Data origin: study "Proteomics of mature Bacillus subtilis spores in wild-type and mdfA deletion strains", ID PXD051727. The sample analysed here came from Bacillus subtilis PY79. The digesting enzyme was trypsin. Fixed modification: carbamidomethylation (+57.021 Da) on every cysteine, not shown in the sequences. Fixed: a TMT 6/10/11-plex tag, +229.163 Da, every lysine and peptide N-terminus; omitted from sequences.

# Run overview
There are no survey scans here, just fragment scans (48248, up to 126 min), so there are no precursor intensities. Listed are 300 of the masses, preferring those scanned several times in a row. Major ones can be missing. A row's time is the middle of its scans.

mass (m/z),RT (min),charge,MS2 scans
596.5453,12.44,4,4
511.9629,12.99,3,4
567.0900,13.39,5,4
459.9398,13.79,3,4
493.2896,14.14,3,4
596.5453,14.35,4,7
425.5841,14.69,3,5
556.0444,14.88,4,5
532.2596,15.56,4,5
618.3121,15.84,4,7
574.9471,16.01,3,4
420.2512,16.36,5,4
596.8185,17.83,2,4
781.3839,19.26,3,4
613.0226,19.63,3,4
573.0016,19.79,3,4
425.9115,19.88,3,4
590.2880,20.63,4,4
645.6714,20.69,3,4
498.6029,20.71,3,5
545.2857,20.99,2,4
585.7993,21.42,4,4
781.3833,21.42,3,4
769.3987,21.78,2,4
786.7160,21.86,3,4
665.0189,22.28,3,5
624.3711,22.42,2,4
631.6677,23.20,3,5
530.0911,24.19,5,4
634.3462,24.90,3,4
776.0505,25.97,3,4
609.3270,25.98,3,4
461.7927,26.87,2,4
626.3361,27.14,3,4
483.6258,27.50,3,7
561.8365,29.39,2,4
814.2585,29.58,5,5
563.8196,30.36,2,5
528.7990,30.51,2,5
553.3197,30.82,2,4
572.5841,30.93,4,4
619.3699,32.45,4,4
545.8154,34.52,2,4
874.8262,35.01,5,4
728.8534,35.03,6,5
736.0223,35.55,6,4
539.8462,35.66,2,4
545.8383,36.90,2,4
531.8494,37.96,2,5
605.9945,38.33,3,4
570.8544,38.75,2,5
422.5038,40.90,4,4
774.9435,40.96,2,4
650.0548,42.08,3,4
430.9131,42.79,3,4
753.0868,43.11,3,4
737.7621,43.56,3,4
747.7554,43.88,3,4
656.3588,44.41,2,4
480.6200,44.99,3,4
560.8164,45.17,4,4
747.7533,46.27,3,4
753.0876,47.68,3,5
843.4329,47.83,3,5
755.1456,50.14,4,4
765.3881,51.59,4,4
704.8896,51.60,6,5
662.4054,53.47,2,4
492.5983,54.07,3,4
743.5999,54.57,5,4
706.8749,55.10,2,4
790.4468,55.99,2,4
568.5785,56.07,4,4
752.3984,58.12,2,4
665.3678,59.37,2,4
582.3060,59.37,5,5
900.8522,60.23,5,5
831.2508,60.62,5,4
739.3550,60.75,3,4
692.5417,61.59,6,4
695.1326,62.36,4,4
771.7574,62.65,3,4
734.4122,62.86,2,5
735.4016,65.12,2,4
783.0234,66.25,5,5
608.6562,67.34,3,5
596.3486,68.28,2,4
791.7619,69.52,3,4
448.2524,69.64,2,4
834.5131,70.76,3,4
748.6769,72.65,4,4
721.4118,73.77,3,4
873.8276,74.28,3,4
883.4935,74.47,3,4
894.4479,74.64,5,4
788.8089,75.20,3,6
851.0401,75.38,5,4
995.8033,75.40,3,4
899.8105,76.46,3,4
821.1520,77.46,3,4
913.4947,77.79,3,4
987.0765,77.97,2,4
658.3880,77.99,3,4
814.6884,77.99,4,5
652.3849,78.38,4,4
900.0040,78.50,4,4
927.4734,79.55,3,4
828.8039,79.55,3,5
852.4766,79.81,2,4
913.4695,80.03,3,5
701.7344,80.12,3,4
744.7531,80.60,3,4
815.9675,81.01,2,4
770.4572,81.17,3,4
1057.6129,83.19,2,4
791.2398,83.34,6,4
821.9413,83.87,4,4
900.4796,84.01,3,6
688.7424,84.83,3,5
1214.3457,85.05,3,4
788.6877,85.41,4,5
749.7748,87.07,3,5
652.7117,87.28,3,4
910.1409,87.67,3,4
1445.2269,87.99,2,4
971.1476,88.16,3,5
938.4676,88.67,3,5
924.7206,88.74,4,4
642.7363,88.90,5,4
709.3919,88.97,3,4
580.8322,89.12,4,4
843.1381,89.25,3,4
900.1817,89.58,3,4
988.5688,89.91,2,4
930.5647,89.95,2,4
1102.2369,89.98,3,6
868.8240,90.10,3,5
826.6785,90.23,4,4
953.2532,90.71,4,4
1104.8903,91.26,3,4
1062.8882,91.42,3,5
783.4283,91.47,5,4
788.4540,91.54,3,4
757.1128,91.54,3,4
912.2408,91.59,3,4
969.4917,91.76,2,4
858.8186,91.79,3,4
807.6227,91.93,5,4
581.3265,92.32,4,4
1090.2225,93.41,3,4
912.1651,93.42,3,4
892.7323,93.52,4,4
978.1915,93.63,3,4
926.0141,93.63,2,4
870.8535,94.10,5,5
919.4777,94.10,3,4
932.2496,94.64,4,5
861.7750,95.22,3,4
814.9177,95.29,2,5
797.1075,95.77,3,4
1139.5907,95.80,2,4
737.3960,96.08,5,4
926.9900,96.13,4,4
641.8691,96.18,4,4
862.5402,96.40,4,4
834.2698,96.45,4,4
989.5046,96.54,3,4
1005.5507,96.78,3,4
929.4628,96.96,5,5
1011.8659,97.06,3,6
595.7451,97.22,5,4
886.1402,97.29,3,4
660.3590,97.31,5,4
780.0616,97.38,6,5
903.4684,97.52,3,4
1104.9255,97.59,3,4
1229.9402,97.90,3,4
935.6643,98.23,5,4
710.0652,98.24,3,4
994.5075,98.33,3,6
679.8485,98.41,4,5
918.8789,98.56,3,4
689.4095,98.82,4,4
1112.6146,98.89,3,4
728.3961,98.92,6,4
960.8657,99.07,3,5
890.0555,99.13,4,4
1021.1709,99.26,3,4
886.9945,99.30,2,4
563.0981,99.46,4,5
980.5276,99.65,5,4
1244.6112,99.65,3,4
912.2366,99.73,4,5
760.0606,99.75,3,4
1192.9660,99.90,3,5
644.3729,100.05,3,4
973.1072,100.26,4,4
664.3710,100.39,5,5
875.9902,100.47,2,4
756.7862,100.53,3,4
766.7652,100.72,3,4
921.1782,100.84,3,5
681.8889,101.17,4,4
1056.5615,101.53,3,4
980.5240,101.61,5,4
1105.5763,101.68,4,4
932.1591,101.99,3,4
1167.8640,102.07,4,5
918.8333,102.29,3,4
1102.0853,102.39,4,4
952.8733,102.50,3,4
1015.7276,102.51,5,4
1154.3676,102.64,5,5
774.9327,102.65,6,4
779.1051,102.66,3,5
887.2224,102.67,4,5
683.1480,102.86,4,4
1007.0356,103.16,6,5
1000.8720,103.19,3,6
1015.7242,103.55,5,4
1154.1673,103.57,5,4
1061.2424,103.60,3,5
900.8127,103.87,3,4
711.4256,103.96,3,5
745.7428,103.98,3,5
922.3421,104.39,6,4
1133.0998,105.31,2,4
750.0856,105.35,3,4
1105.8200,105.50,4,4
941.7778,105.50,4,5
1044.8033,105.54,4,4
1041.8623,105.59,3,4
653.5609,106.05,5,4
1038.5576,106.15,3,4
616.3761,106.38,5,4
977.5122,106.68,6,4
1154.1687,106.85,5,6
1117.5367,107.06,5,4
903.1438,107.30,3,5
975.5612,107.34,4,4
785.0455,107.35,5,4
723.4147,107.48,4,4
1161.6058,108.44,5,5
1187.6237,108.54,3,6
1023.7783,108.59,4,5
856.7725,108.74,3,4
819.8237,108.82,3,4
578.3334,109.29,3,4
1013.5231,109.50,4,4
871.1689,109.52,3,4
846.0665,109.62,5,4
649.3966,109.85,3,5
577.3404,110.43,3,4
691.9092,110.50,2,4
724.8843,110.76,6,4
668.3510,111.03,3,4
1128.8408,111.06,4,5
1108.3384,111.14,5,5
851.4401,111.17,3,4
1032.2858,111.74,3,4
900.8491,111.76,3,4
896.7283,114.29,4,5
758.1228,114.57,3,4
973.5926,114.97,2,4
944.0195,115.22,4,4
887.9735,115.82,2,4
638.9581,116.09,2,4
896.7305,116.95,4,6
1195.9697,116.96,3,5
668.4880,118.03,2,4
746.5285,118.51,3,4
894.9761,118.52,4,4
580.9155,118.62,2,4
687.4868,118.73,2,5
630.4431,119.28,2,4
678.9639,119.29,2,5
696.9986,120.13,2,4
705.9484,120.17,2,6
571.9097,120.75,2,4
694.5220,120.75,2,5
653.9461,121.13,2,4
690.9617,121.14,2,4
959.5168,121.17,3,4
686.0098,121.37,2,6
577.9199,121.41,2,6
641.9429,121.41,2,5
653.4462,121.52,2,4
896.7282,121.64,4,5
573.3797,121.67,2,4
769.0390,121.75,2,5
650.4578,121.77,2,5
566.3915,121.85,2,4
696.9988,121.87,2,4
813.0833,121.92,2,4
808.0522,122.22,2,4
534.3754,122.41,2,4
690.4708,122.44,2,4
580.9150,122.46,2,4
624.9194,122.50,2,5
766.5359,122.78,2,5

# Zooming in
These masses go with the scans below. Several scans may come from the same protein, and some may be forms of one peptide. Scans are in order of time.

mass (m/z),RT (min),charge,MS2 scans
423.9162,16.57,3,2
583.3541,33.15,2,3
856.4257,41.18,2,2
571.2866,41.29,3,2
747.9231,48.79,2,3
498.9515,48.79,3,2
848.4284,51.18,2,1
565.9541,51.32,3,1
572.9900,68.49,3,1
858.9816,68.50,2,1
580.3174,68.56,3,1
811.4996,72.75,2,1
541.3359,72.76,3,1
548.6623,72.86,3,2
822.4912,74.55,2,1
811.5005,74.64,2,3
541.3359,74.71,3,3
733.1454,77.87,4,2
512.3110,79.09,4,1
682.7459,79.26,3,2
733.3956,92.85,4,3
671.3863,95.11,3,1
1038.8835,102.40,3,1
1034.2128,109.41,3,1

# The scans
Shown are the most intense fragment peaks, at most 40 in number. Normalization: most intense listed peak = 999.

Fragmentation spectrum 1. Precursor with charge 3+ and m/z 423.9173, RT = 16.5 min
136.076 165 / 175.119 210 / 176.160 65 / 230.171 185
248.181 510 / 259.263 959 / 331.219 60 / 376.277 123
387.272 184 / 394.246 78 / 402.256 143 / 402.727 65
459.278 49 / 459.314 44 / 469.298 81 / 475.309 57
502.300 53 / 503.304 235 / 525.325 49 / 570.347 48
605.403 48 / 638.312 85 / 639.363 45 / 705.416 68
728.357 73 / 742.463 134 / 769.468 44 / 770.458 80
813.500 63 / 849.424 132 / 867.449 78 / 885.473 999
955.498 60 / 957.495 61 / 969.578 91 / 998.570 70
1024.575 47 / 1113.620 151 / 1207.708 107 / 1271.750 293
Peptide call: TATMLM(ox)K
Estimated probability: 25%
Close rivals: TATM(ox)LMK (confidence 5%)
From: Fengycin synthetase (fenD, O87704), if the peptide is right
Interpreted peaks, assuming the first:
m/z 376.277: y1
m/z 331.219: b1
m/z 402.256: b2
m/z 503.304: b3
m/z 459.314: y2-CH4SO
m/z 475.309: a3
m/z 230.171: cleaved tag

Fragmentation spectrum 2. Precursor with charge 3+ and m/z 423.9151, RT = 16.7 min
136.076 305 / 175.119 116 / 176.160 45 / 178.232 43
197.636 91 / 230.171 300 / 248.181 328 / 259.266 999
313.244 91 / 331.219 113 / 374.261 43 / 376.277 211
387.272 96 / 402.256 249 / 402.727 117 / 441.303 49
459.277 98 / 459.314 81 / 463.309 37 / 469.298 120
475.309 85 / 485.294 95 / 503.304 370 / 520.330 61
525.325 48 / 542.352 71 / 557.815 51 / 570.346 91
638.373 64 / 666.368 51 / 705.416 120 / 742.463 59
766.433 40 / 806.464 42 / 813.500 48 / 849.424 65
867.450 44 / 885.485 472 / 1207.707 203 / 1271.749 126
Peptide call: TATMLM(ox)K
Estimated probability: 40%
Close rivals: TATM(ox)LMK (confidence 5%)
From: Fengycin synthetase (fenD, O87704), if the peptide is right
Interpreted peaks, assuming the first:
m/z 376.277: y1
m/z 331.219: b1
m/z 402.256: b2
m/z 503.304: b3
m/z 459.314: y2-CH4SO
m/z 485.294: b3-H2O
m/z 374.261: a2
m/z 475.309: a3
m/z 230.171: cleaved tag

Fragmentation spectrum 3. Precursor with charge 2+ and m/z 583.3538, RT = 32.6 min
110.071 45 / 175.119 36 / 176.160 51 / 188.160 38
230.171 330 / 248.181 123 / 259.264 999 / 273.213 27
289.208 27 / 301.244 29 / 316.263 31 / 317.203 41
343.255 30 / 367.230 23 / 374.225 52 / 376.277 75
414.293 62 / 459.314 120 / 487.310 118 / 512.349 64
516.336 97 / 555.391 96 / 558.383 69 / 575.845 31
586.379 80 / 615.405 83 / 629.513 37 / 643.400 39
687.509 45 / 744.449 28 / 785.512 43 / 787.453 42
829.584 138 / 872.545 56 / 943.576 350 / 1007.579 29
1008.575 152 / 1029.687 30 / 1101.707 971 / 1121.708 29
Peptide call: SGIVGM(ox)K
Estimated probability: 90%
From: Probable cytosol aminopeptidase (pepA, O32106)
Interpreted peaks:
m/z 376.277: y1
m/z 317.203: b1
m/z 374.225: b2
m/z 487.310: b3
m/z 586.379: b4
m/z 643.400: b5
m/z 516.336: y3-CH4SO
m/z 785.512: y6-CH4SO
m/z 289.208: a1
m/z 459.314: a3
m/z 558.383: a4
m/z 615.405: a5
m/z 230.171: cleaved tag

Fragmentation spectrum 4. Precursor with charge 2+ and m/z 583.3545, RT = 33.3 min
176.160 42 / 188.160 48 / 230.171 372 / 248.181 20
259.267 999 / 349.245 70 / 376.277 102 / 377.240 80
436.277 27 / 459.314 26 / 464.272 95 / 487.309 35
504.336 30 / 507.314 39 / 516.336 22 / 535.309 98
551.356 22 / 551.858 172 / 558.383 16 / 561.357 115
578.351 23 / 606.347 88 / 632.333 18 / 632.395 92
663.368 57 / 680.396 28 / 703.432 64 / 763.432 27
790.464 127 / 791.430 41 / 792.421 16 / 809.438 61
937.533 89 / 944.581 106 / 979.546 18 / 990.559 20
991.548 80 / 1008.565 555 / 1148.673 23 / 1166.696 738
Peptide call: SGIVGM(ox)K
Estimated probability: 90%
From: Probable cytosol aminopeptidase (pepA, O32106)
Interpreted peaks:
m/z 376.277: y1
m/z 487.309: b3
m/z 516.336: y3-CH4SO
m/z 459.314: a3
m/z 551.356: precursor-CH4SO++
m/z 230.171: cleaved tag
Probable second peptide in the scan: FSAAGQK (2+, m/z 583.85): b2 464.272, y2 504.336, b3 535.309, y3 561.357, b4 606.347, y4 632.395, b5 663.368, y5 703.432, y6 790.464, b6 791.430

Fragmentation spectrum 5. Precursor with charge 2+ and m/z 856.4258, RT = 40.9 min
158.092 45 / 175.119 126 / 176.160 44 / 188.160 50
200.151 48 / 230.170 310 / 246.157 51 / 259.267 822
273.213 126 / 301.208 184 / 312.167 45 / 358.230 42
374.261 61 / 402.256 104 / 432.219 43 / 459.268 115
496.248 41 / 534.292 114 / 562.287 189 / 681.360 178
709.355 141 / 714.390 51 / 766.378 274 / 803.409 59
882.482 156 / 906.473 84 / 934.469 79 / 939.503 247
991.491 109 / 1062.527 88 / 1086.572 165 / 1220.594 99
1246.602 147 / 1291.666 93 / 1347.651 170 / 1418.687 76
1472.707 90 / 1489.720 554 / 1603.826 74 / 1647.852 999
Peptide call: ATCFGPAGATGVM(ox)AR
Estimated probability: 99%
From: Probable cytosol aminopeptidase (pepA, O32106)
Interpreted peaks:
m/z 175.119: y1
m/z 246.157: y2
m/z 301.208: b1
m/z 402.256: b2
m/z 562.287: b3
m/z 709.355: b4
m/z 766.378: b5
m/z 934.469: b7
m/z 991.491: b8
m/z 1062.527: b9
m/z 1220.594: b11
m/z 158.092: y1-NH3
m/z 714.390: y8-CH4SO
m/z 882.482: y10-CH4SO
m/z 939.503: y11-CH4SO
m/z 1086.572: y12-CH4SO
m/z 1246.602: y13-CH4SO
m/z 1347.651: y14-CH4SO
m/z 273.213: a1
m/z 374.261: a2
m/z 534.292: a3
m/z 681.360: a4
m/z 906.473: a7
m/z 230.170: cleaved tag

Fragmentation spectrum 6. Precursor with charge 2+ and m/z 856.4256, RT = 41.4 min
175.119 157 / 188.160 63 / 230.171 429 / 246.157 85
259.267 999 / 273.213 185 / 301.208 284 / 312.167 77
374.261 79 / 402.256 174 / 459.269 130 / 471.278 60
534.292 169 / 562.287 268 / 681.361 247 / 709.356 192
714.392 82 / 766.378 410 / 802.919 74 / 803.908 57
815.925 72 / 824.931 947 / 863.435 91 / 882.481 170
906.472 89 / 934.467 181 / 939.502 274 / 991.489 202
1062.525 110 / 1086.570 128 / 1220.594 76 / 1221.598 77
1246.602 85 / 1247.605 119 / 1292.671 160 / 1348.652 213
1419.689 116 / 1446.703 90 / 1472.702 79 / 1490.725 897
Same precursor as scan 5. Recurring here: that scan's b4, b5, b7, b8, b9, b11, y1 and y2.
Peptide call: ATCFGPAGATGVM(ox)AR
Estimated probability: 99%
From: Probable cytosol aminopeptidase (pepA, O32106)
Interpreted peaks:
m/z 175.119: y1
m/z 246.157: y2
m/z 301.208: b1
m/z 402.256: b2
m/z 562.287: b3
m/z 709.356: b4
m/z 766.378: b5
m/z 863.435: b6
m/z 934.467: b7
m/z 991.489: b8
m/z 1062.525: b9
m/z 1220.594: b11
m/z 714.392: y8-CH4SO
m/z 882.481: y10-CH4SO
m/z 939.502: y11-CH4SO
m/z 1086.570: y12-CH4SO
m/z 1246.602: y13-CH4SO
m/z 273.213: a1
m/z 374.261: a2
m/z 534.292: a3
m/z 681.361: a4
m/z 906.472: a7
m/z 230.171: cleaved tag
m/z 1221.598: b11 isotope
m/z 1247.605: y13-CH4SO isotope

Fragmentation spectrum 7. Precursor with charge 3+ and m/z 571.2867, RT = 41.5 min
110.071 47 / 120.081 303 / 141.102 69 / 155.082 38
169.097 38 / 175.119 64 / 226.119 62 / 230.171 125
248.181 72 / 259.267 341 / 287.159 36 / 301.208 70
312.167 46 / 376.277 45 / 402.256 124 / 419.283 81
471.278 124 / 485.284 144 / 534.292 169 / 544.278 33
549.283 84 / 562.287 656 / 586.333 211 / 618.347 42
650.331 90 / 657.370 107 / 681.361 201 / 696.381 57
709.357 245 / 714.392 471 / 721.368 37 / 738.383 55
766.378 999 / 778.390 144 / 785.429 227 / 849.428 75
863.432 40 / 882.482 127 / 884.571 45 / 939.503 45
The same neutral mass as scan 5, at another charge. Shared peaks include that scan's b1, b2, b3, b4, b5 and y1.
Peptide call: ATCFGPAGATGVM(ox)AR
Estimated probability: 99%
From: Probable cytosol aminopeptidase (pepA, O32106)
Interpreted peaks:
m/z 175.119: y1
m/z 549.283: y5
m/z 650.331: y6
m/z 721.368: y7
m/z 778.390: y8
m/z 849.428: y9
m/z 301.208: b1
m/z 402.256: b2
m/z 562.287: b3
m/z 709.357: b4
m/z 766.378: b5
m/z 863.432: b6
m/z 485.284: y5-CH4SO
m/z 586.333: y6-CH4SO
m/z 657.370: y7-CH4SO
m/z 714.392: y8-CH4SO
m/z 785.429: y9-CH4SO
m/z 882.482: y10-CH4SO
m/z 939.503: y11-CH4SO
m/z 544.278: b3-H2O
m/z 534.292: a3
m/z 681.361: a4
m/z 738.383: a5
m/z 141.102: PA-CO internal
m/z 155.082: GP internal
m/z 169.097: PA internal
m/z 226.119: GPA internal
m/z 120.081: imm. F
m/z 230.171: cleaved tag

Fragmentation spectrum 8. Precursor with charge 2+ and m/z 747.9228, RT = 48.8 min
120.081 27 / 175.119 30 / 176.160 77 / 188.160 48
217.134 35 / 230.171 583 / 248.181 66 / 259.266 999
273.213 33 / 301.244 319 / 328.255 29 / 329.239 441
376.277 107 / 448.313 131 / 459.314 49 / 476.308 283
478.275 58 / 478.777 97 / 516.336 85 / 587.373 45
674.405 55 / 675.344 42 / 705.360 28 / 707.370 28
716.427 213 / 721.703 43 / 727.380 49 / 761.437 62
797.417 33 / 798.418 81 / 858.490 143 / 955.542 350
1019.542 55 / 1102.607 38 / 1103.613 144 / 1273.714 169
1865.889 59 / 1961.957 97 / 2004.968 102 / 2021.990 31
Peptide call: VFPPSSAGM(ox)K
Estimated probability: 90%
From: Probable cytosol aminopeptidase (pepA, O32106)
Interpreted peaks:
m/z 376.277: y1
m/z 1019.542: y8
m/z 329.239: b1
m/z 476.308: b2
m/z 459.314: y2-CH4SO
m/z 516.336: y3-CH4SO
m/z 587.373: y4-CH4SO
m/z 674.405: y5-CH4SO
m/z 761.437: y6-CH4SO
m/z 858.490: y7-CH4SO
m/z 955.542: y8-CH4SO
m/z 1102.607: y9-CH4SO
m/z 301.244: a1
m/z 448.313: a2
m/z 120.081: imm. F
m/z 230.171: cleaved tag

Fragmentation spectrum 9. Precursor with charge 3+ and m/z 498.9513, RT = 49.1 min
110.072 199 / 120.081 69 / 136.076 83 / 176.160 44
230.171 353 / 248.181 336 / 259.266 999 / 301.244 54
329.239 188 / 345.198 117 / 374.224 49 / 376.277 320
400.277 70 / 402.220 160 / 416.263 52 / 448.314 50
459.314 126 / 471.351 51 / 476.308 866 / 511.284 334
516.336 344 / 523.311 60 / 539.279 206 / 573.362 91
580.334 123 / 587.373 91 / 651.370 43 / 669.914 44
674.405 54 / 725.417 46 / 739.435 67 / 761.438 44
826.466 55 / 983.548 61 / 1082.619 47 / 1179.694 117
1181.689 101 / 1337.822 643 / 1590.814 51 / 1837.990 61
Same neutral mass as scan 8, at another charge and at about the same time. Recurring here: that scan's b1, b2 and y1.
Peptide call: VFPPSSAGM(ox)K
Estimated probability: 99%
From: Probable cytosol aminopeptidase (pepA, O32106)
Interpreted peaks:
m/z 376.277: y1
m/z 523.311: y2
m/z 580.334: y3
m/z 651.370: y4
m/z 329.239: b1
m/z 476.308: b2
m/z 573.362: b3
m/z 459.314: y2-CH4SO
m/z 516.336: y3-CH4SO
m/z 587.373: y4-CH4SO
m/z 674.405: y5-CH4SO
m/z 761.438: y6-CH4SO
m/z 739.435: b5-H2O
m/z 826.466: b6-H2O
m/z 301.244: a1
m/z 448.314: a2
m/z 120.081: imm. F
m/z 230.171: cleaved tag

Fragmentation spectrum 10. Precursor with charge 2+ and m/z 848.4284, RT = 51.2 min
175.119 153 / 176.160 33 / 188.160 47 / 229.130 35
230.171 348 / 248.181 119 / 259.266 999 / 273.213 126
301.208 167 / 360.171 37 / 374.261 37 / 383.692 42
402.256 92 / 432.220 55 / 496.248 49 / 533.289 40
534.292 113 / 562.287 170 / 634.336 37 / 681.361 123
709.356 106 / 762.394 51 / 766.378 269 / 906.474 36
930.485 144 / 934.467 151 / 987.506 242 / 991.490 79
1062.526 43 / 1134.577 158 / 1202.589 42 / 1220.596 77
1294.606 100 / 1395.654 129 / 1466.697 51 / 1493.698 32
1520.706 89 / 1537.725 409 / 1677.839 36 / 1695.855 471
Compared with scan 6, the neutral mass is about 15.99 Da lighter. The peaks in common include scan 6's b3, b4, b5, b7, b8, b9, b11 and y1.
Peptide call: ATCFGPAGATGVMAR
Estimated probability: 99%
From: Probable cytosol aminopeptidase (pepA, O32106)
Interpreted peaks:
m/z 175.119: y1
m/z 533.289: y5
m/z 634.336: y6
m/z 762.394: y8
m/z 930.485: y10
m/z 987.506: y11
m/z 1134.577: y12
m/z 1294.606: y13
m/z 1395.654: y14
m/z 301.208: b1
m/z 402.256: b2
m/z 562.287: b3
m/z 709.356: b4
m/z 766.378: b5
m/z 934.467: b7
m/z 991.490: b8
m/z 1062.526: b9
m/z 1220.596: b11
m/z 229.130: y2-NH3
m/z 360.171: y3-NH3
m/z 1202.589: b11-H2O
m/z 273.213: a1
m/z 374.261: a2
m/z 534.292: a3
m/z 681.361: a4
m/z 906.474: a7
m/z 1695.855: precursor
m/z 230.171: cleaved tag

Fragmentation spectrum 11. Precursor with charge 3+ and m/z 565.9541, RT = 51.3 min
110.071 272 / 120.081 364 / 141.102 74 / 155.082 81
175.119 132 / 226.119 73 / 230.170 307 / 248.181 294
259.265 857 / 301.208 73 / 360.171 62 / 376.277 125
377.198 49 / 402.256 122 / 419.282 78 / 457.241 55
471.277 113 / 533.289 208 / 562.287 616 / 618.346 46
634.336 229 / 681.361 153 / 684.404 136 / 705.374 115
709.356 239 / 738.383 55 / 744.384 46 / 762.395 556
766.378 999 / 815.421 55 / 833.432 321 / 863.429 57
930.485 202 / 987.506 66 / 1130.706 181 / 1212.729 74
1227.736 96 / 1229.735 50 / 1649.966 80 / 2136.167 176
The same neutral mass as scan 10, at another charge and at about the same time. Recurring here: that scan's b4, b5, y1, y5, y6, y8, y10 and y11.
Peptide call: ATCFGPAGATGVMAR
Estimated probability: 99%
From: Probable cytosol aminopeptidase (pepA, O32106)
Interpreted peaks:
m/z 175.119: y1
m/z 377.198: y3
m/z 533.289: y5
m/z 634.336: y6
m/z 705.374: y7
m/z 762.395: y8
m/z 833.432: y9
m/z 930.485: y10
m/z 987.506: y11
m/z 301.208: b1
m/z 402.256: b2
m/z 562.287: b3
m/z 709.356: b4
m/z 766.378: b5
m/z 863.429: b6
m/z 360.171: y3-NH3
m/z 744.384: y8-H2O
m/z 815.421: y9-H2O
m/z 681.361: a4
m/z 738.383: a5
m/z 155.082: GP internal
m/z 226.119: GPA internal
m/z 120.081: imm. F
m/z 230.170: cleaved tag

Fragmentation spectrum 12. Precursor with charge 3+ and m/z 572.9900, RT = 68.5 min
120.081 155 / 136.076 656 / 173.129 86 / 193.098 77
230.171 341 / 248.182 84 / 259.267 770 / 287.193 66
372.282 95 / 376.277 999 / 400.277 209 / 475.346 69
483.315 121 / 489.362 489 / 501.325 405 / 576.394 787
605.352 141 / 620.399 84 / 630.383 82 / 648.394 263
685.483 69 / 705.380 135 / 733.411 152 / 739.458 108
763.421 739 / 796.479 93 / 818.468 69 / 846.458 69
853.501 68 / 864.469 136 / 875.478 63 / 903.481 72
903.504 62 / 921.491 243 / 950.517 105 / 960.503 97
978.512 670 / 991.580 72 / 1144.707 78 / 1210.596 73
Peptide call: GITFDTGGYSIK
Estimated probability: 99%
From: Probable cytosol aminopeptidase (pepA, O32106)
Interpreted peaks:
m/z 376.277: y1
m/z 489.362: y2
m/z 576.394: y3
m/z 739.458: y4
m/z 796.479: y5
m/z 853.501: y6
m/z 287.193: b1
m/z 400.277: b2
m/z 501.325: b3
m/z 648.394: b4
m/z 763.421: b5
m/z 864.469: b6
m/z 921.491: b7
m/z 978.512: b8
m/z 483.315: b3-H2O
m/z 630.383: b4-H2O
m/z 846.458: b6-H2O
m/z 903.481: b7-H2O
m/z 960.503: b8-H2O
m/z 1210.596: b10-H2O
m/z 372.282: a2
m/z 620.399: a4
m/z 950.517: a8
m/z 120.081: imm. F
m/z 136.076: imm. Y
m/z 230.171: cleaved tag

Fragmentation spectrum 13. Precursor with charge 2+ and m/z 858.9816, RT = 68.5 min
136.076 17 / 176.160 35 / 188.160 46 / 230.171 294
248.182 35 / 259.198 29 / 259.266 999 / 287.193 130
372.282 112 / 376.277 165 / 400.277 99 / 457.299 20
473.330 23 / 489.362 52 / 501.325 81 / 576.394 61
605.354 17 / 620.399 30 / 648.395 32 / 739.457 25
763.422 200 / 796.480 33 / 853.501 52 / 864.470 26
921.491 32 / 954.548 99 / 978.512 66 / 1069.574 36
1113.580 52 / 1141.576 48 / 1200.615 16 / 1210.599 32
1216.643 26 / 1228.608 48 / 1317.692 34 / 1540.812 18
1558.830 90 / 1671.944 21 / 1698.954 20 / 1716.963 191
Same neutral mass as scan 12, in a different charge state and at about the same time. Shared peaks include scan 12's b7, b8, y1, y2, y3, y4, y5 and y6.
Peptide call: GITFDTGGYSIK
Estimated probability: 99%
From: Probable cytosol aminopeptidase (pepA, O32106)
Interpreted peaks:
m/z 376.277: y1
m/z 489.362: y2
m/z 576.394: y3
m/z 739.457: y4
m/z 796.480: y5
m/z 853.501: y6
m/z 954.548: y7
m/z 1069.574: y8
m/z 1216.643: y9
m/z 1317.692: y10
m/z 287.193: b1
m/z 400.277: b2
m/z 501.325: b3
m/z 648.395: b4
m/z 763.422: b5
m/z 864.470: b6
m/z 921.491: b7
m/z 978.512: b8
m/z 1141.576: b9
m/z 1228.608: b10
m/z 1210.599: b10-H2O
m/z 259.198: a1
m/z 372.282: a2
m/z 473.330: a3
m/z 620.399: a4
m/z 1113.580: a9
m/z 1200.615: a10
m/z 1716.963: precursor
m/z 136.076: imm. Y
m/z 230.171: cleaved tag

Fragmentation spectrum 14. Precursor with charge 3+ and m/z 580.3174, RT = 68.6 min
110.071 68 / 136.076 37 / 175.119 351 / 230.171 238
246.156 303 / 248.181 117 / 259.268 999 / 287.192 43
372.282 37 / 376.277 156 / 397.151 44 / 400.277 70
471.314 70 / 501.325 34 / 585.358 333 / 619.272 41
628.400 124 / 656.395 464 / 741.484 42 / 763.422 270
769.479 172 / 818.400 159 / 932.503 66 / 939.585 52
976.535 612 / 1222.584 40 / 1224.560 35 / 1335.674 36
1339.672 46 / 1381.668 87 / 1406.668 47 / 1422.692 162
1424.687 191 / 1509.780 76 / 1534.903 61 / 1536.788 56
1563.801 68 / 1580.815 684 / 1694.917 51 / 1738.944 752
Peptide call: no reliable match

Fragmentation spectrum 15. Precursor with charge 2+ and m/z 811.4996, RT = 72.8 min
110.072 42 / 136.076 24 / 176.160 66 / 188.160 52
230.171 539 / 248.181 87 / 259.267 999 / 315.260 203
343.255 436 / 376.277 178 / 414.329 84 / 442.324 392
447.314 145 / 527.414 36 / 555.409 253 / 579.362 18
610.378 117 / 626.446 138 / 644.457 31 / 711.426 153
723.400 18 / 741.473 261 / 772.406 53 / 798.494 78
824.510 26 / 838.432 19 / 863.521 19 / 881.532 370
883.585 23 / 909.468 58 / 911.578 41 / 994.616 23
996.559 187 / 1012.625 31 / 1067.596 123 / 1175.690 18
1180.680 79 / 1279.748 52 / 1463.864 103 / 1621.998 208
Peptide call: LVLADGITYAK
Estimated probability: 99%
From: Probable cytosol aminopeptidase (pepA, O32106)
Interpreted peaks:
m/z 376.277: y1
m/z 447.314: y2
m/z 610.378: y3
m/z 711.426: y4
m/z 824.510: y5
m/z 881.532: y6
m/z 996.559: y7
m/z 1067.596: y8
m/z 1180.680: y9
m/z 1279.748: y10
m/z 343.255: b1
m/z 442.324: b2
m/z 555.409: b3
m/z 626.446: b4
m/z 741.473: b5
m/z 798.494: b6
m/z 911.578: b7
m/z 1012.625: b8
m/z 1175.690: b9
m/z 863.521: y6-H2O
m/z 994.616: b8-H2O
m/z 315.260: a1
m/z 414.329: a2
m/z 527.414: a3
m/z 883.585: a7
m/z 1621.998: precursor
m/z 136.076: imm. Y
m/z 230.171: cleaved tag

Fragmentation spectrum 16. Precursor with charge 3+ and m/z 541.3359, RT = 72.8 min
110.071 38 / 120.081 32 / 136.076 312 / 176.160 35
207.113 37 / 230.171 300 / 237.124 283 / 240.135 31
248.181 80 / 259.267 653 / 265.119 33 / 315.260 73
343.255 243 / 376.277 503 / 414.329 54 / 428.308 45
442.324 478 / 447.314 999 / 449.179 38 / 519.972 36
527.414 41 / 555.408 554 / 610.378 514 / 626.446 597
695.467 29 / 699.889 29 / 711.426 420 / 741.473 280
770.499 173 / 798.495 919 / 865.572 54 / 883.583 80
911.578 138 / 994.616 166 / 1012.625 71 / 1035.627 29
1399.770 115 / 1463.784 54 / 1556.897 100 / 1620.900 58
Same neutral mass as scan 15, in a different charge state and at about the same time. Recurring here: that scan's b5, b6, b7, b8, y1, y2, y3 and y4.
Peptide call: LVLADGITYAK
Estimated probability: 99%
From: Probable cytosol aminopeptidase (pepA, O32106)
Interpreted peaks:
m/z 376.277: y1
m/z 447.314: y2
m/z 610.378: y3
m/z 711.426: y4
m/z 343.255: b1
m/z 442.324: b2
m/z 555.408: b3
m/z 626.446: b4
m/z 741.473: b5
m/z 798.495: b6
m/z 911.578: b7
m/z 1012.625: b8
m/z 994.616: b8-H2O
m/z 315.260: a1
m/z 414.329: a2
m/z 527.414: a3
m/z 770.499: a6
m/z 883.583: a7
m/z 237.124: TY-CO internal
m/z 265.119: TY internal
m/z 136.076: imm. Y
m/z 230.171: cleaved tag

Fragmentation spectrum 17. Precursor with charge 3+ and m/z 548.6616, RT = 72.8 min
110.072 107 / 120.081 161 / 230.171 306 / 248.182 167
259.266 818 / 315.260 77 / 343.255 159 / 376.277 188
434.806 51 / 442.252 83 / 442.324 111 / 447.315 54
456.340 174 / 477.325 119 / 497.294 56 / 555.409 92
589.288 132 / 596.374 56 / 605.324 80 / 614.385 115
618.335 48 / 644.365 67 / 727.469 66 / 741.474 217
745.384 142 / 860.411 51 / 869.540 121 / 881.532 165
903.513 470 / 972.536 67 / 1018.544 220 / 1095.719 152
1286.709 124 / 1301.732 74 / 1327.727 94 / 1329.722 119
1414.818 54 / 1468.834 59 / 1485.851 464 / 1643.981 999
Against scan 16, the neutral mass is about 21.98 Da heavier. Shared peaks include that scan's b1, b2, b3, y1 and y2.
Peptide call: LVLADGITYAK with a sodium ion in place of a proton (+21.982 Da); the site is not settled
Estimated probability: 90%
From: Probable cytosol aminopeptidase (pepA, O32106)
Interpreted peaks:
m/z 376.277: y1
m/z 447.315: y2
m/z 881.532: y6
m/z 1018.544: y7
m/z 1301.732: y10
m/z 343.255: b1
m/z 442.324: b2
m/z 555.409: b3
m/z 315.260: a1
m/z 1643.981: precursor
m/z 230.171: cleaved tag

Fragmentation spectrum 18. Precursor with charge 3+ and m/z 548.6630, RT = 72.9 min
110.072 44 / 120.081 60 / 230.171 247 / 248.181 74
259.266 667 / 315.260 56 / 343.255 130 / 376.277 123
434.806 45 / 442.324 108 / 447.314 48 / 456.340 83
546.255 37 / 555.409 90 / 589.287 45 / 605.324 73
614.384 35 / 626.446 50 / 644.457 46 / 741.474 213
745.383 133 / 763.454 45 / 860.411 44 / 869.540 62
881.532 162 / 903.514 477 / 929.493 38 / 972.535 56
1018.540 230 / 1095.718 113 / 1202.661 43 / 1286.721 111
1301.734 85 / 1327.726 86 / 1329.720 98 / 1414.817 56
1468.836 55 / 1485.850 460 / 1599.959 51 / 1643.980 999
Same precursor as scan 17 and at about the same time. Recurring here: that scan's b1, b2, b3, y1, y2, y6, y7 and y10.
Peptide call: LVLADGITYAK plus a sodium ion in place of a proton (+21.982 Da), site not determined
Estimated probability: 90%
From: Probable cytosol aminopeptidase (pepA, O32106)
Interpreted peaks:
m/z 376.277: y1
m/z 447.314: y2
m/z 881.532: y6
m/z 1018.540: y7
m/z 1202.661: y9
m/z 1301.734: y10
m/z 343.255: b1
m/z 442.324: b2
m/z 555.409: b3
m/z 626.446: b4
m/z 763.454: b5
m/z 315.260: a1
m/z 1643.980: precursor
m/z 230.171: cleaved tag

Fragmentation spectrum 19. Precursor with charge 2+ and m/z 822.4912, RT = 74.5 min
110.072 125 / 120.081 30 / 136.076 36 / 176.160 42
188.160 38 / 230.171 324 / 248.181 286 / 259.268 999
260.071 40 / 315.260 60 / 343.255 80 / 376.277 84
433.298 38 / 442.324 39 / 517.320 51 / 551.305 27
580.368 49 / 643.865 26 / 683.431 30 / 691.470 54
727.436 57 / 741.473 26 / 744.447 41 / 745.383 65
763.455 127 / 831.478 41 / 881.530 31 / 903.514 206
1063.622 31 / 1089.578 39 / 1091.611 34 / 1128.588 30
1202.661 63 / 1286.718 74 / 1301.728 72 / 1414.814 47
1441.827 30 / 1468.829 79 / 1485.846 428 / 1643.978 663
Peptide call: LVLADGITYAK with a sodium ion in place of a proton (+21.982 Da); the site is not settled
Estimated probability: 40%
From: Probable cytosol aminopeptidase (pepA, O32106), if the peptide is right
Interpreted peaks:
m/z 376.277: y1
m/z 881.530: y6
m/z 1089.578: y8
m/z 1202.661: y9
m/z 1301.728: y10
m/z 343.255: b1
m/z 442.324: b2
m/z 763.455: b5
m/z 315.260: a1
m/z 1643.978: precursor
m/z 136.076: imm. Y
m/z 230.171: cleaved tag

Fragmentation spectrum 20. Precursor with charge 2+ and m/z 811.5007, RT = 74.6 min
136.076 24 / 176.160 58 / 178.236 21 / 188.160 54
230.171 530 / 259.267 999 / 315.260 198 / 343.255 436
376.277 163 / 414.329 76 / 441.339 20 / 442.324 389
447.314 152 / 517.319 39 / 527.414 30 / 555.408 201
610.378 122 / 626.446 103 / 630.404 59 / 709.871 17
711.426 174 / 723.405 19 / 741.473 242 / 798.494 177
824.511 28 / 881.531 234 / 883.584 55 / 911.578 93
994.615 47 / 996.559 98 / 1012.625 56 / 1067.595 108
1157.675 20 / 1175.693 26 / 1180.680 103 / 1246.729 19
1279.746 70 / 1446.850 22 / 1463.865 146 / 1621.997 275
The same neutral mass as scan 16, at another charge, but 2 min later. The peaks in common include that scan's b5, b6, b7, b8, y1, y2, y3 and y4.
Peptide call: LVLADGITYAK
Estimated probability: 99%
From: Probable cytosol aminopeptidase (pepA, O32106)
Interpreted peaks:
m/z 376.277: y1
m/z 447.314: y2
m/z 610.378: y3
m/z 711.426: y4
m/z 824.511: y5
m/z 881.531: y6
m/z 996.559: y7
m/z 1067.595: y8
m/z 1180.680: y9
m/z 1279.746: y10
m/z 343.255: b1
m/z 442.324: b2
m/z 555.408: b3
m/z 626.446: b4
m/z 741.473: b5
m/z 798.494: b6
m/z 911.578: b7
m/z 1012.625: b8
m/z 1175.693: b9
m/z 1246.729: b10
m/z 994.615: b8-H2O
m/z 1157.675: b9-H2O
m/z 315.260: a1
m/z 414.329: a2
m/z 527.414: a3
m/z 883.584: a7
m/z 1621.997: precursor
m/z 136.076: imm. Y
m/z 230.171: cleaved tag

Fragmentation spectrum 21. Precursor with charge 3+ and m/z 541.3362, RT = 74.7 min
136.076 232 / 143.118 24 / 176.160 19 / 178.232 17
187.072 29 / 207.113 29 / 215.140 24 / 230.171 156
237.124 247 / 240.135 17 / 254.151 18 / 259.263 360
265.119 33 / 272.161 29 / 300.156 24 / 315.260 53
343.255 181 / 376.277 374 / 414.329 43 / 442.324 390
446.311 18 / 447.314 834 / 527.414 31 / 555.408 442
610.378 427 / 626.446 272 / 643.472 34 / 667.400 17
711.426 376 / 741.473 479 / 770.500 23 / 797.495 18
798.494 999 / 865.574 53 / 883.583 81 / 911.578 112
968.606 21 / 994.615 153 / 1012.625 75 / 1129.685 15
Same neutral mass as scan 20, in a different charge state and at about the same time. Shared peaks include scan 20's b5, b6, b7, b8, y1, y2, y3 and y4.
Peptide call: LVLADGITYAK
Estimated probability: 99%
From: Probable cytosol aminopeptidase (pepA, O32106)
Interpreted peaks:
m/z 376.277: y1
m/z 447.314: y2
m/z 610.378: y3
m/z 711.426: y4
m/z 343.255: b1
m/z 442.324: b2
m/z 555.408: b3
m/z 626.446: b4
m/z 741.473: b5
m/z 798.494: b6
m/z 911.578: b7
m/z 1012.625: b8
m/z 994.615: b8-H2O
m/z 315.260: a1
m/z 414.329: a2
m/z 527.414: a3
m/z 770.500: a6
m/z 883.583: a7
m/z 187.072: AD internal
m/z 215.140: IT internal
m/z 237.124: TY-CO internal
m/z 254.151: GIT-H2O internal
m/z 265.119: TY internal
m/z 272.161: GIT internal
m/z 300.156: LAD internal
m/z 136.076: imm. Y
m/z 230.171: cleaved tag

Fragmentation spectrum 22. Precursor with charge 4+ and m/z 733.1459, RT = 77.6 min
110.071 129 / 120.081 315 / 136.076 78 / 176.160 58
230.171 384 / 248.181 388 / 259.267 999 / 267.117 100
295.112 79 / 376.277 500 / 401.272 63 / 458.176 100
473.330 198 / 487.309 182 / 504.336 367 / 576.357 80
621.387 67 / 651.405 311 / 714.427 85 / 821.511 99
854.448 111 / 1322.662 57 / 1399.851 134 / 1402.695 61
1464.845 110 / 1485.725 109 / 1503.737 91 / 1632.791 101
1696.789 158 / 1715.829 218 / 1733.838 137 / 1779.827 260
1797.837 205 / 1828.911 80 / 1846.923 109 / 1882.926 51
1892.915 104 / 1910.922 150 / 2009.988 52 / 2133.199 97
Peptide call: M(ox)FYAVQQSEHTETLVVGLFQK
Estimated probability: 90%
From: Probable cytosol aminopeptidase (pepA, O32106)
Interpreted peaks:
m/z 376.277: y1
m/z 504.336: y2
m/z 651.405: y3
m/z 821.511: y5
m/z 1696.789: b12
m/z 1797.837: b13
m/z 1910.922: b14
m/z 2009.988: b15
m/z 487.309: y2-NH3
m/z 1402.695: b10-CH4SO
m/z 1632.791: b12-CH4SO
m/z 1733.838: b13-CH4SO
m/z 1779.827: b13-H2O
m/z 1846.923: b14-CH4SO
m/z 1892.915: b14-H2O
m/z 1882.926: a14
m/z 110.071: imm. H
m/z 120.081: imm. F
m/z 136.076: imm. Y
m/z 230.171: cleaved tag

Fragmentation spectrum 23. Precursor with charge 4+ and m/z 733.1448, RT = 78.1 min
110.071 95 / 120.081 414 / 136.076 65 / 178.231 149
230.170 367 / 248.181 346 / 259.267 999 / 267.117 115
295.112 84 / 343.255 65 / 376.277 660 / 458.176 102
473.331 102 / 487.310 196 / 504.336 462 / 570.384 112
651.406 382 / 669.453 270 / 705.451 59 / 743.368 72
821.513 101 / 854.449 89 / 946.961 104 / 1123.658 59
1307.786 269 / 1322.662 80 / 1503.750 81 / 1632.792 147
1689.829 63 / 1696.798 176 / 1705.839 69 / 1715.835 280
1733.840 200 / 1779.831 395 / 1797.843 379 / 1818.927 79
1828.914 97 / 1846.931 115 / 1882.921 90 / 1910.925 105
Same precursor as scan 22. The peaks in common include scan 22's b12, b13, b14, y1, y2, y3 and y5.
Peptide call: M(ox)FYAVQQSEHTETLVVGLFQK
Estimated probability: 90%
From: Probable cytosol aminopeptidase (pepA, O32106)
Interpreted peaks:
m/z 376.277: y1
m/z 504.336: y2
m/z 651.406: y3
m/z 821.513: y5
m/z 1696.798: b12
m/z 1797.843: b13
m/z 1910.925: b14
m/z 487.310: y2-NH3
m/z 1503.750: b11-CH4SO
m/z 1632.792: b12-CH4SO
m/z 1733.840: b13-CH4SO
m/z 1779.831: b13-H2O
m/z 1846.931: b14-CH4SO
m/z 946.961: b14-H2O++
m/z 1882.921: a14
m/z 110.071: imm. H
m/z 120.081: imm. F
m/z 136.076: imm. Y
m/z 230.170: cleaved tag

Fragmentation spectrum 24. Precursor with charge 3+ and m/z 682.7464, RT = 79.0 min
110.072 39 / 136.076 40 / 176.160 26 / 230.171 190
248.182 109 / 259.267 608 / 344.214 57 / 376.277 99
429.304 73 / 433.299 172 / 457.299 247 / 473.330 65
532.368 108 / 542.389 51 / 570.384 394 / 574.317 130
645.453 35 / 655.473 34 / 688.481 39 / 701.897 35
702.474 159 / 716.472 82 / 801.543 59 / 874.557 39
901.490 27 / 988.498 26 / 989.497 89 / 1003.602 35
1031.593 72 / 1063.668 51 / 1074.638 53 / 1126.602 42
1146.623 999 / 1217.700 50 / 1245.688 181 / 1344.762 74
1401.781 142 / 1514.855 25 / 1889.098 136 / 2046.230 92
Peptide call: KEWEDVVGLVGK
Estimated probability: 99%
From: Probable cytosol aminopeptidase (pepA, O32106)
Interpreted peaks:
m/z 376.277: y1
m/z 433.299: y2
m/z 532.368: y3
m/z 645.453: y4
m/z 702.474: y5
m/z 801.543: y6
m/z 716.472: b2
m/z 1031.593: b4
m/z 1146.623: b5
m/z 1245.688: b6
m/z 1344.762: b7
m/z 1401.781: b8
m/z 1514.855: b9
m/z 688.481: a2
m/z 874.557: a3
m/z 1003.602: a4
m/z 1217.700: a6
m/z 2046.230: precursor
m/z 230.171: cleaved tag

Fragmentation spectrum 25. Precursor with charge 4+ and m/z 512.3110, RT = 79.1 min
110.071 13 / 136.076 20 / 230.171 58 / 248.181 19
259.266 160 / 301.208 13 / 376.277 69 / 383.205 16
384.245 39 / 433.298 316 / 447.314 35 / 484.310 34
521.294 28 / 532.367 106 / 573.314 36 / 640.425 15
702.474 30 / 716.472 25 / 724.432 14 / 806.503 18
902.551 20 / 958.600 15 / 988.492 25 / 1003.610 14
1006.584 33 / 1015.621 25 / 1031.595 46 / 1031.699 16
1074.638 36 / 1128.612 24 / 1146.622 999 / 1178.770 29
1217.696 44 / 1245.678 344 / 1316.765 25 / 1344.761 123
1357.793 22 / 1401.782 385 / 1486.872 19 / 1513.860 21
The same neutral mass as scan 24, at another charge and at about the same time. Recurring here: that scan's b4, b5, b7, b8, y1, y2, y3 and y5.
Peptide call: KEWEDVVGLVGK
Estimated probability: 99%
From: Probable cytosol aminopeptidase (pepA, O32106)
Interpreted peaks:
m/z 376.277: y1
m/z 433.298: y2
m/z 532.367: y3
m/z 702.474: y5
m/z 716.472: b2
m/z 902.551: b3
m/z 1031.595: b4
m/z 1146.622: b5
m/z 1344.761: b7
m/z 1401.782: b8
m/z 1128.612: b5-H2O
m/z 1316.765: a7
m/z 230.171: cleaved tag

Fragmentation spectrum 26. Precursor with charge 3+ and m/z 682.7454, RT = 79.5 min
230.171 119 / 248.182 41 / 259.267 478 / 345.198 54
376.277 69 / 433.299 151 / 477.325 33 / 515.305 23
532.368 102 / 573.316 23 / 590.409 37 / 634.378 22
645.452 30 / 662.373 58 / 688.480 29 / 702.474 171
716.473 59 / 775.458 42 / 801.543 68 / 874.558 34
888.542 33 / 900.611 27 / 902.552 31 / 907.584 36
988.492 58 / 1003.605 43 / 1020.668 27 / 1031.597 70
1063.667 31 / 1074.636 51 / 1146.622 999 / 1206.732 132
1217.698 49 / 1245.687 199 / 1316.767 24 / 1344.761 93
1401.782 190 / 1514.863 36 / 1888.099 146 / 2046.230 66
The same neutral mass as scan 25, at another charge and at about the same time. Recurring here: that scan's b4, b5, b7, b8, y1, y2, y3 and y5.
Peptide call: KEWEDVVGLVGK
Estimated probability: 99%
From: Probable cytosol aminopeptidase (pepA, O32106)
Interpreted peaks:
m/z 376.277: y1
m/z 433.299: y2
m/z 532.368: y3
m/z 645.452: y4
m/z 702.474: y5
m/z 801.543: y6
m/z 900.611: y7
m/z 716.473: b2
m/z 902.552: b3
m/z 1031.597: b4
m/z 1146.622: b5
m/z 1245.687: b6
m/z 1344.761: b7
m/z 1401.782: b8
m/z 1514.863: b9
m/z 688.480: a2
m/z 874.558: a3
m/z 1003.605: a4
m/z 1217.698: a6
m/z 1316.767: a7
m/z 2046.230: precursor
m/z 230.171: cleaved tag

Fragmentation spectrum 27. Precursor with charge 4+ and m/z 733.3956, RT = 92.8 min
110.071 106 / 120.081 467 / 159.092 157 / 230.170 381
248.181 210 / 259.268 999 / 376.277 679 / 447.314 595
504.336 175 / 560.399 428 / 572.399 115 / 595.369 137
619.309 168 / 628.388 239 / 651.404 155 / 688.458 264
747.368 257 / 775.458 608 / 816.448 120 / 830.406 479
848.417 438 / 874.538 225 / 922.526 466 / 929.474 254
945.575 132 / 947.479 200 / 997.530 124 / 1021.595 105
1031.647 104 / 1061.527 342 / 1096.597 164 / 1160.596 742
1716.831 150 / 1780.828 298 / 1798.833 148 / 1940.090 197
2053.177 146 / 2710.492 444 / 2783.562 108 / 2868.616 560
Peptide call: M(ox)FYAVQQSEHTETLVVGLFQK selected as M+1
Estimated probability: 25%
From: Probable cytosol aminopeptidase (pepA, O32106), if the peptide is right
Interpreted peaks:
m/z 376.277: y1
m/z 504.336: y2
m/z 651.404: y3
m/z 1780.828: b13-NH3
m/z 110.071: imm. H
m/z 120.081: imm. F
m/z 230.170: cleaved tag

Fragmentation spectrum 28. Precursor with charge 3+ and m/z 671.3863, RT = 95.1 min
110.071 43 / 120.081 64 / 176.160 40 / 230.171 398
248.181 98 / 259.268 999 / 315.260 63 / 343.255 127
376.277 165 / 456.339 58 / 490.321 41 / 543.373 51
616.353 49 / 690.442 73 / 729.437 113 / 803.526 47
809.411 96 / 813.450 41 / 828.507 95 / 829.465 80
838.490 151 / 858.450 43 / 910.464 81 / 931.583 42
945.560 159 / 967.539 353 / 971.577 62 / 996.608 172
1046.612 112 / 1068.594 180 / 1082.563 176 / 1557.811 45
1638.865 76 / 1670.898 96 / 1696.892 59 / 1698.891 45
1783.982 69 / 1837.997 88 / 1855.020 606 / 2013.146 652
Peptide call: DTVVQGIVLGEVFGPPR
Estimated probability: 60%
Close rivals: SVGKYIQM(ox)VGRGSR (confidence 5%)
From: Membrane protein YqfB (yqfB, P54467), if the peptide is right
Interpreted peaks, assuming the first:
m/z 858.450: y8
m/z 829.465: b6
m/z 1837.997: b16
m/z 120.081: imm. F
m/z 230.171: cleaved tag

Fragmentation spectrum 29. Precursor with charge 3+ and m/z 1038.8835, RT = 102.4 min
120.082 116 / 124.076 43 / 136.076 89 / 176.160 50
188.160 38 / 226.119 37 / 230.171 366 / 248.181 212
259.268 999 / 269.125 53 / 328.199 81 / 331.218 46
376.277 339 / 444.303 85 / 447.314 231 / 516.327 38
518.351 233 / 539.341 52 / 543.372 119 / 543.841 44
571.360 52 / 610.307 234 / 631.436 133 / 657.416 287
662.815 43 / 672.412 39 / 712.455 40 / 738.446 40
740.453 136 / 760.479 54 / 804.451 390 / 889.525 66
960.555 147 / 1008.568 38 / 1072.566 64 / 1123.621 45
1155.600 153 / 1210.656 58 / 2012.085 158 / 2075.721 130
Peptide call: TLVNM(ox)PGNM(ox)LTATDLASYAEELAAK
Estimated probability: 90%
From: Probable cytosol aminopeptidase (pepA, O32106)
Interpreted peaks:
m/z 376.277: y1
m/z 447.314: y2
m/z 518.351: y3
m/z 631.436: y4
m/z 760.479: y5
m/z 889.525: y6
m/z 960.555: y7
m/z 1123.621: y8
m/z 1210.656: y9
m/z 331.218: b1
m/z 444.303: b2
m/z 543.372: b3
m/z 657.416: b4
m/z 804.451: b5
m/z 1072.566: b8
m/z 740.453: b5-CH4SO
m/z 1008.568: b8-CH4SO
m/z 1155.600: b9-CH4SO
m/z 269.125: PGN internal
m/z 136.076: imm. Y
m/z 230.171: cleaved tag

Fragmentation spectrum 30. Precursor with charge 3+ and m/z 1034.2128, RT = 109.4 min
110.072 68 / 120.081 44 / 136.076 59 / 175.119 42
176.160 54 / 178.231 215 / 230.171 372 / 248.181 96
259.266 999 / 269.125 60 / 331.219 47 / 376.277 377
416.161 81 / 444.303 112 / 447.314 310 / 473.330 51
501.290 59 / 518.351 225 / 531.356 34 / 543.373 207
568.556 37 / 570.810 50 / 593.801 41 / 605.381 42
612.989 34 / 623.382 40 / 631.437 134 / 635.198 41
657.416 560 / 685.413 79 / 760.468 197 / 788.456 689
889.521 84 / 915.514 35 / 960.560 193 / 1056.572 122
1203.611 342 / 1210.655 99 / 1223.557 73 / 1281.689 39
Peptide call: TLVNMPGNM(ox)LTATDLASYAEELAAK selected as M+2
Estimated probability: 99%
From: Probable cytosol aminopeptidase (pepA, O32106)
Interpreted peaks:
m/z 376.277: y1
m/z 447.314: y2
m/z 518.351: y3
m/z 631.437: y4
m/z 889.521: y6
m/z 960.560: y7
m/z 1210.655: y9
m/z 1281.689: y10
m/z 331.219: b1
m/z 444.303: b2
m/z 543.373: b3
m/z 657.416: b4
m/z 788.456: b5
m/z 1056.572: b8
m/z 1203.611: b9
m/z 269.125: PGN internal
m/z 416.161: PGNM(ox) internal
m/z 136.076: imm. Y
m/z 230.171: cleaved tag

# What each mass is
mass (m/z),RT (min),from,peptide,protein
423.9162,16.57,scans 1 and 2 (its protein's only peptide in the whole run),TATMLM(ox)K (only a guess),"fenD, if the peptide is right (rests on one peptide)"
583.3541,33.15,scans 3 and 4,SGIVGM(ox)K,pepA
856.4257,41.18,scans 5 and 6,ATCFGPAGATGVM(ox)AR,pepA
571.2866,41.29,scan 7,ATCFGPAGATGVM(ox)AR,pepA
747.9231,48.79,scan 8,VFPPSSAGM(ox)K,pepA
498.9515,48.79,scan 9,VFPPSSAGM(ox)K,pepA
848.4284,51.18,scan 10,ATCFGPAGATGVMAR,pepA
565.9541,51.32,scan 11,ATCFGPAGATGVMAR,pepA
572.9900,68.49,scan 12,GITFDTGGYSIK,pepA
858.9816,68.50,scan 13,GITFDTGGYSIK,pepA
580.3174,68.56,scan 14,no label,-
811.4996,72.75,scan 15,LVLADGITYAK,pepA
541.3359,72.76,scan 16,LVLADGITYAK,pepA
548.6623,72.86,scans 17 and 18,"LVLADGITYAK plus a sodium ion in place of a proton (+21.982 Da), site not determined",pepA
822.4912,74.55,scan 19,"LVLADGITYAK, carrying a sodium ion in place of a proton (+21.982 Da) at an undetermined site (only a guess)","pepA, if the peptide is right"
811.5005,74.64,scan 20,LVLADGITYAK,pepA
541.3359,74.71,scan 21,LVLADGITYAK,pepA
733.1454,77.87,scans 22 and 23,M(ox)FYAVQQSEHTETLVVGLFQK,pepA
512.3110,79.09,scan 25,KEWEDVVGLVGK,pepA
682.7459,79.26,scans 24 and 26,KEWEDVVGLVGK,pepA
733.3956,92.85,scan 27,M(ox)FYAVQQSEHTETLVVGLFQK selected as M+1 (only a guess),"pepA, if the peptide is right"
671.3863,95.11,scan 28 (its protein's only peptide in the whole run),DTVVQGIVLGEVFGPPR (uncertain),"yqfB, if the peptide is right (rests on one peptide)"
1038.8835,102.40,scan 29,TLVNM(ox)PGNM(ox)LTATDLASYAEELAAK,pepA
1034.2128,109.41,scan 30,TLVNMPGNM(ox)LTATDLASYAEELAAK selected as M+2,pepA

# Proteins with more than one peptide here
- Scans 3, 4, 5, 6, 7, 8, 9, 10, 11, 12, 13, 15, 16, 17, 18, 20, 21, 22, 23, 24, 25, 26, 29 and 30: 8 peptides of Probable cytosol aminopeptidase (pepA, O32106). These scans cover residues 1-21, 58-67, 183-207, 250-273, 276-282, 348-358 and 469-483 of its 500 residues. Scans 19 and 27 may belong here too.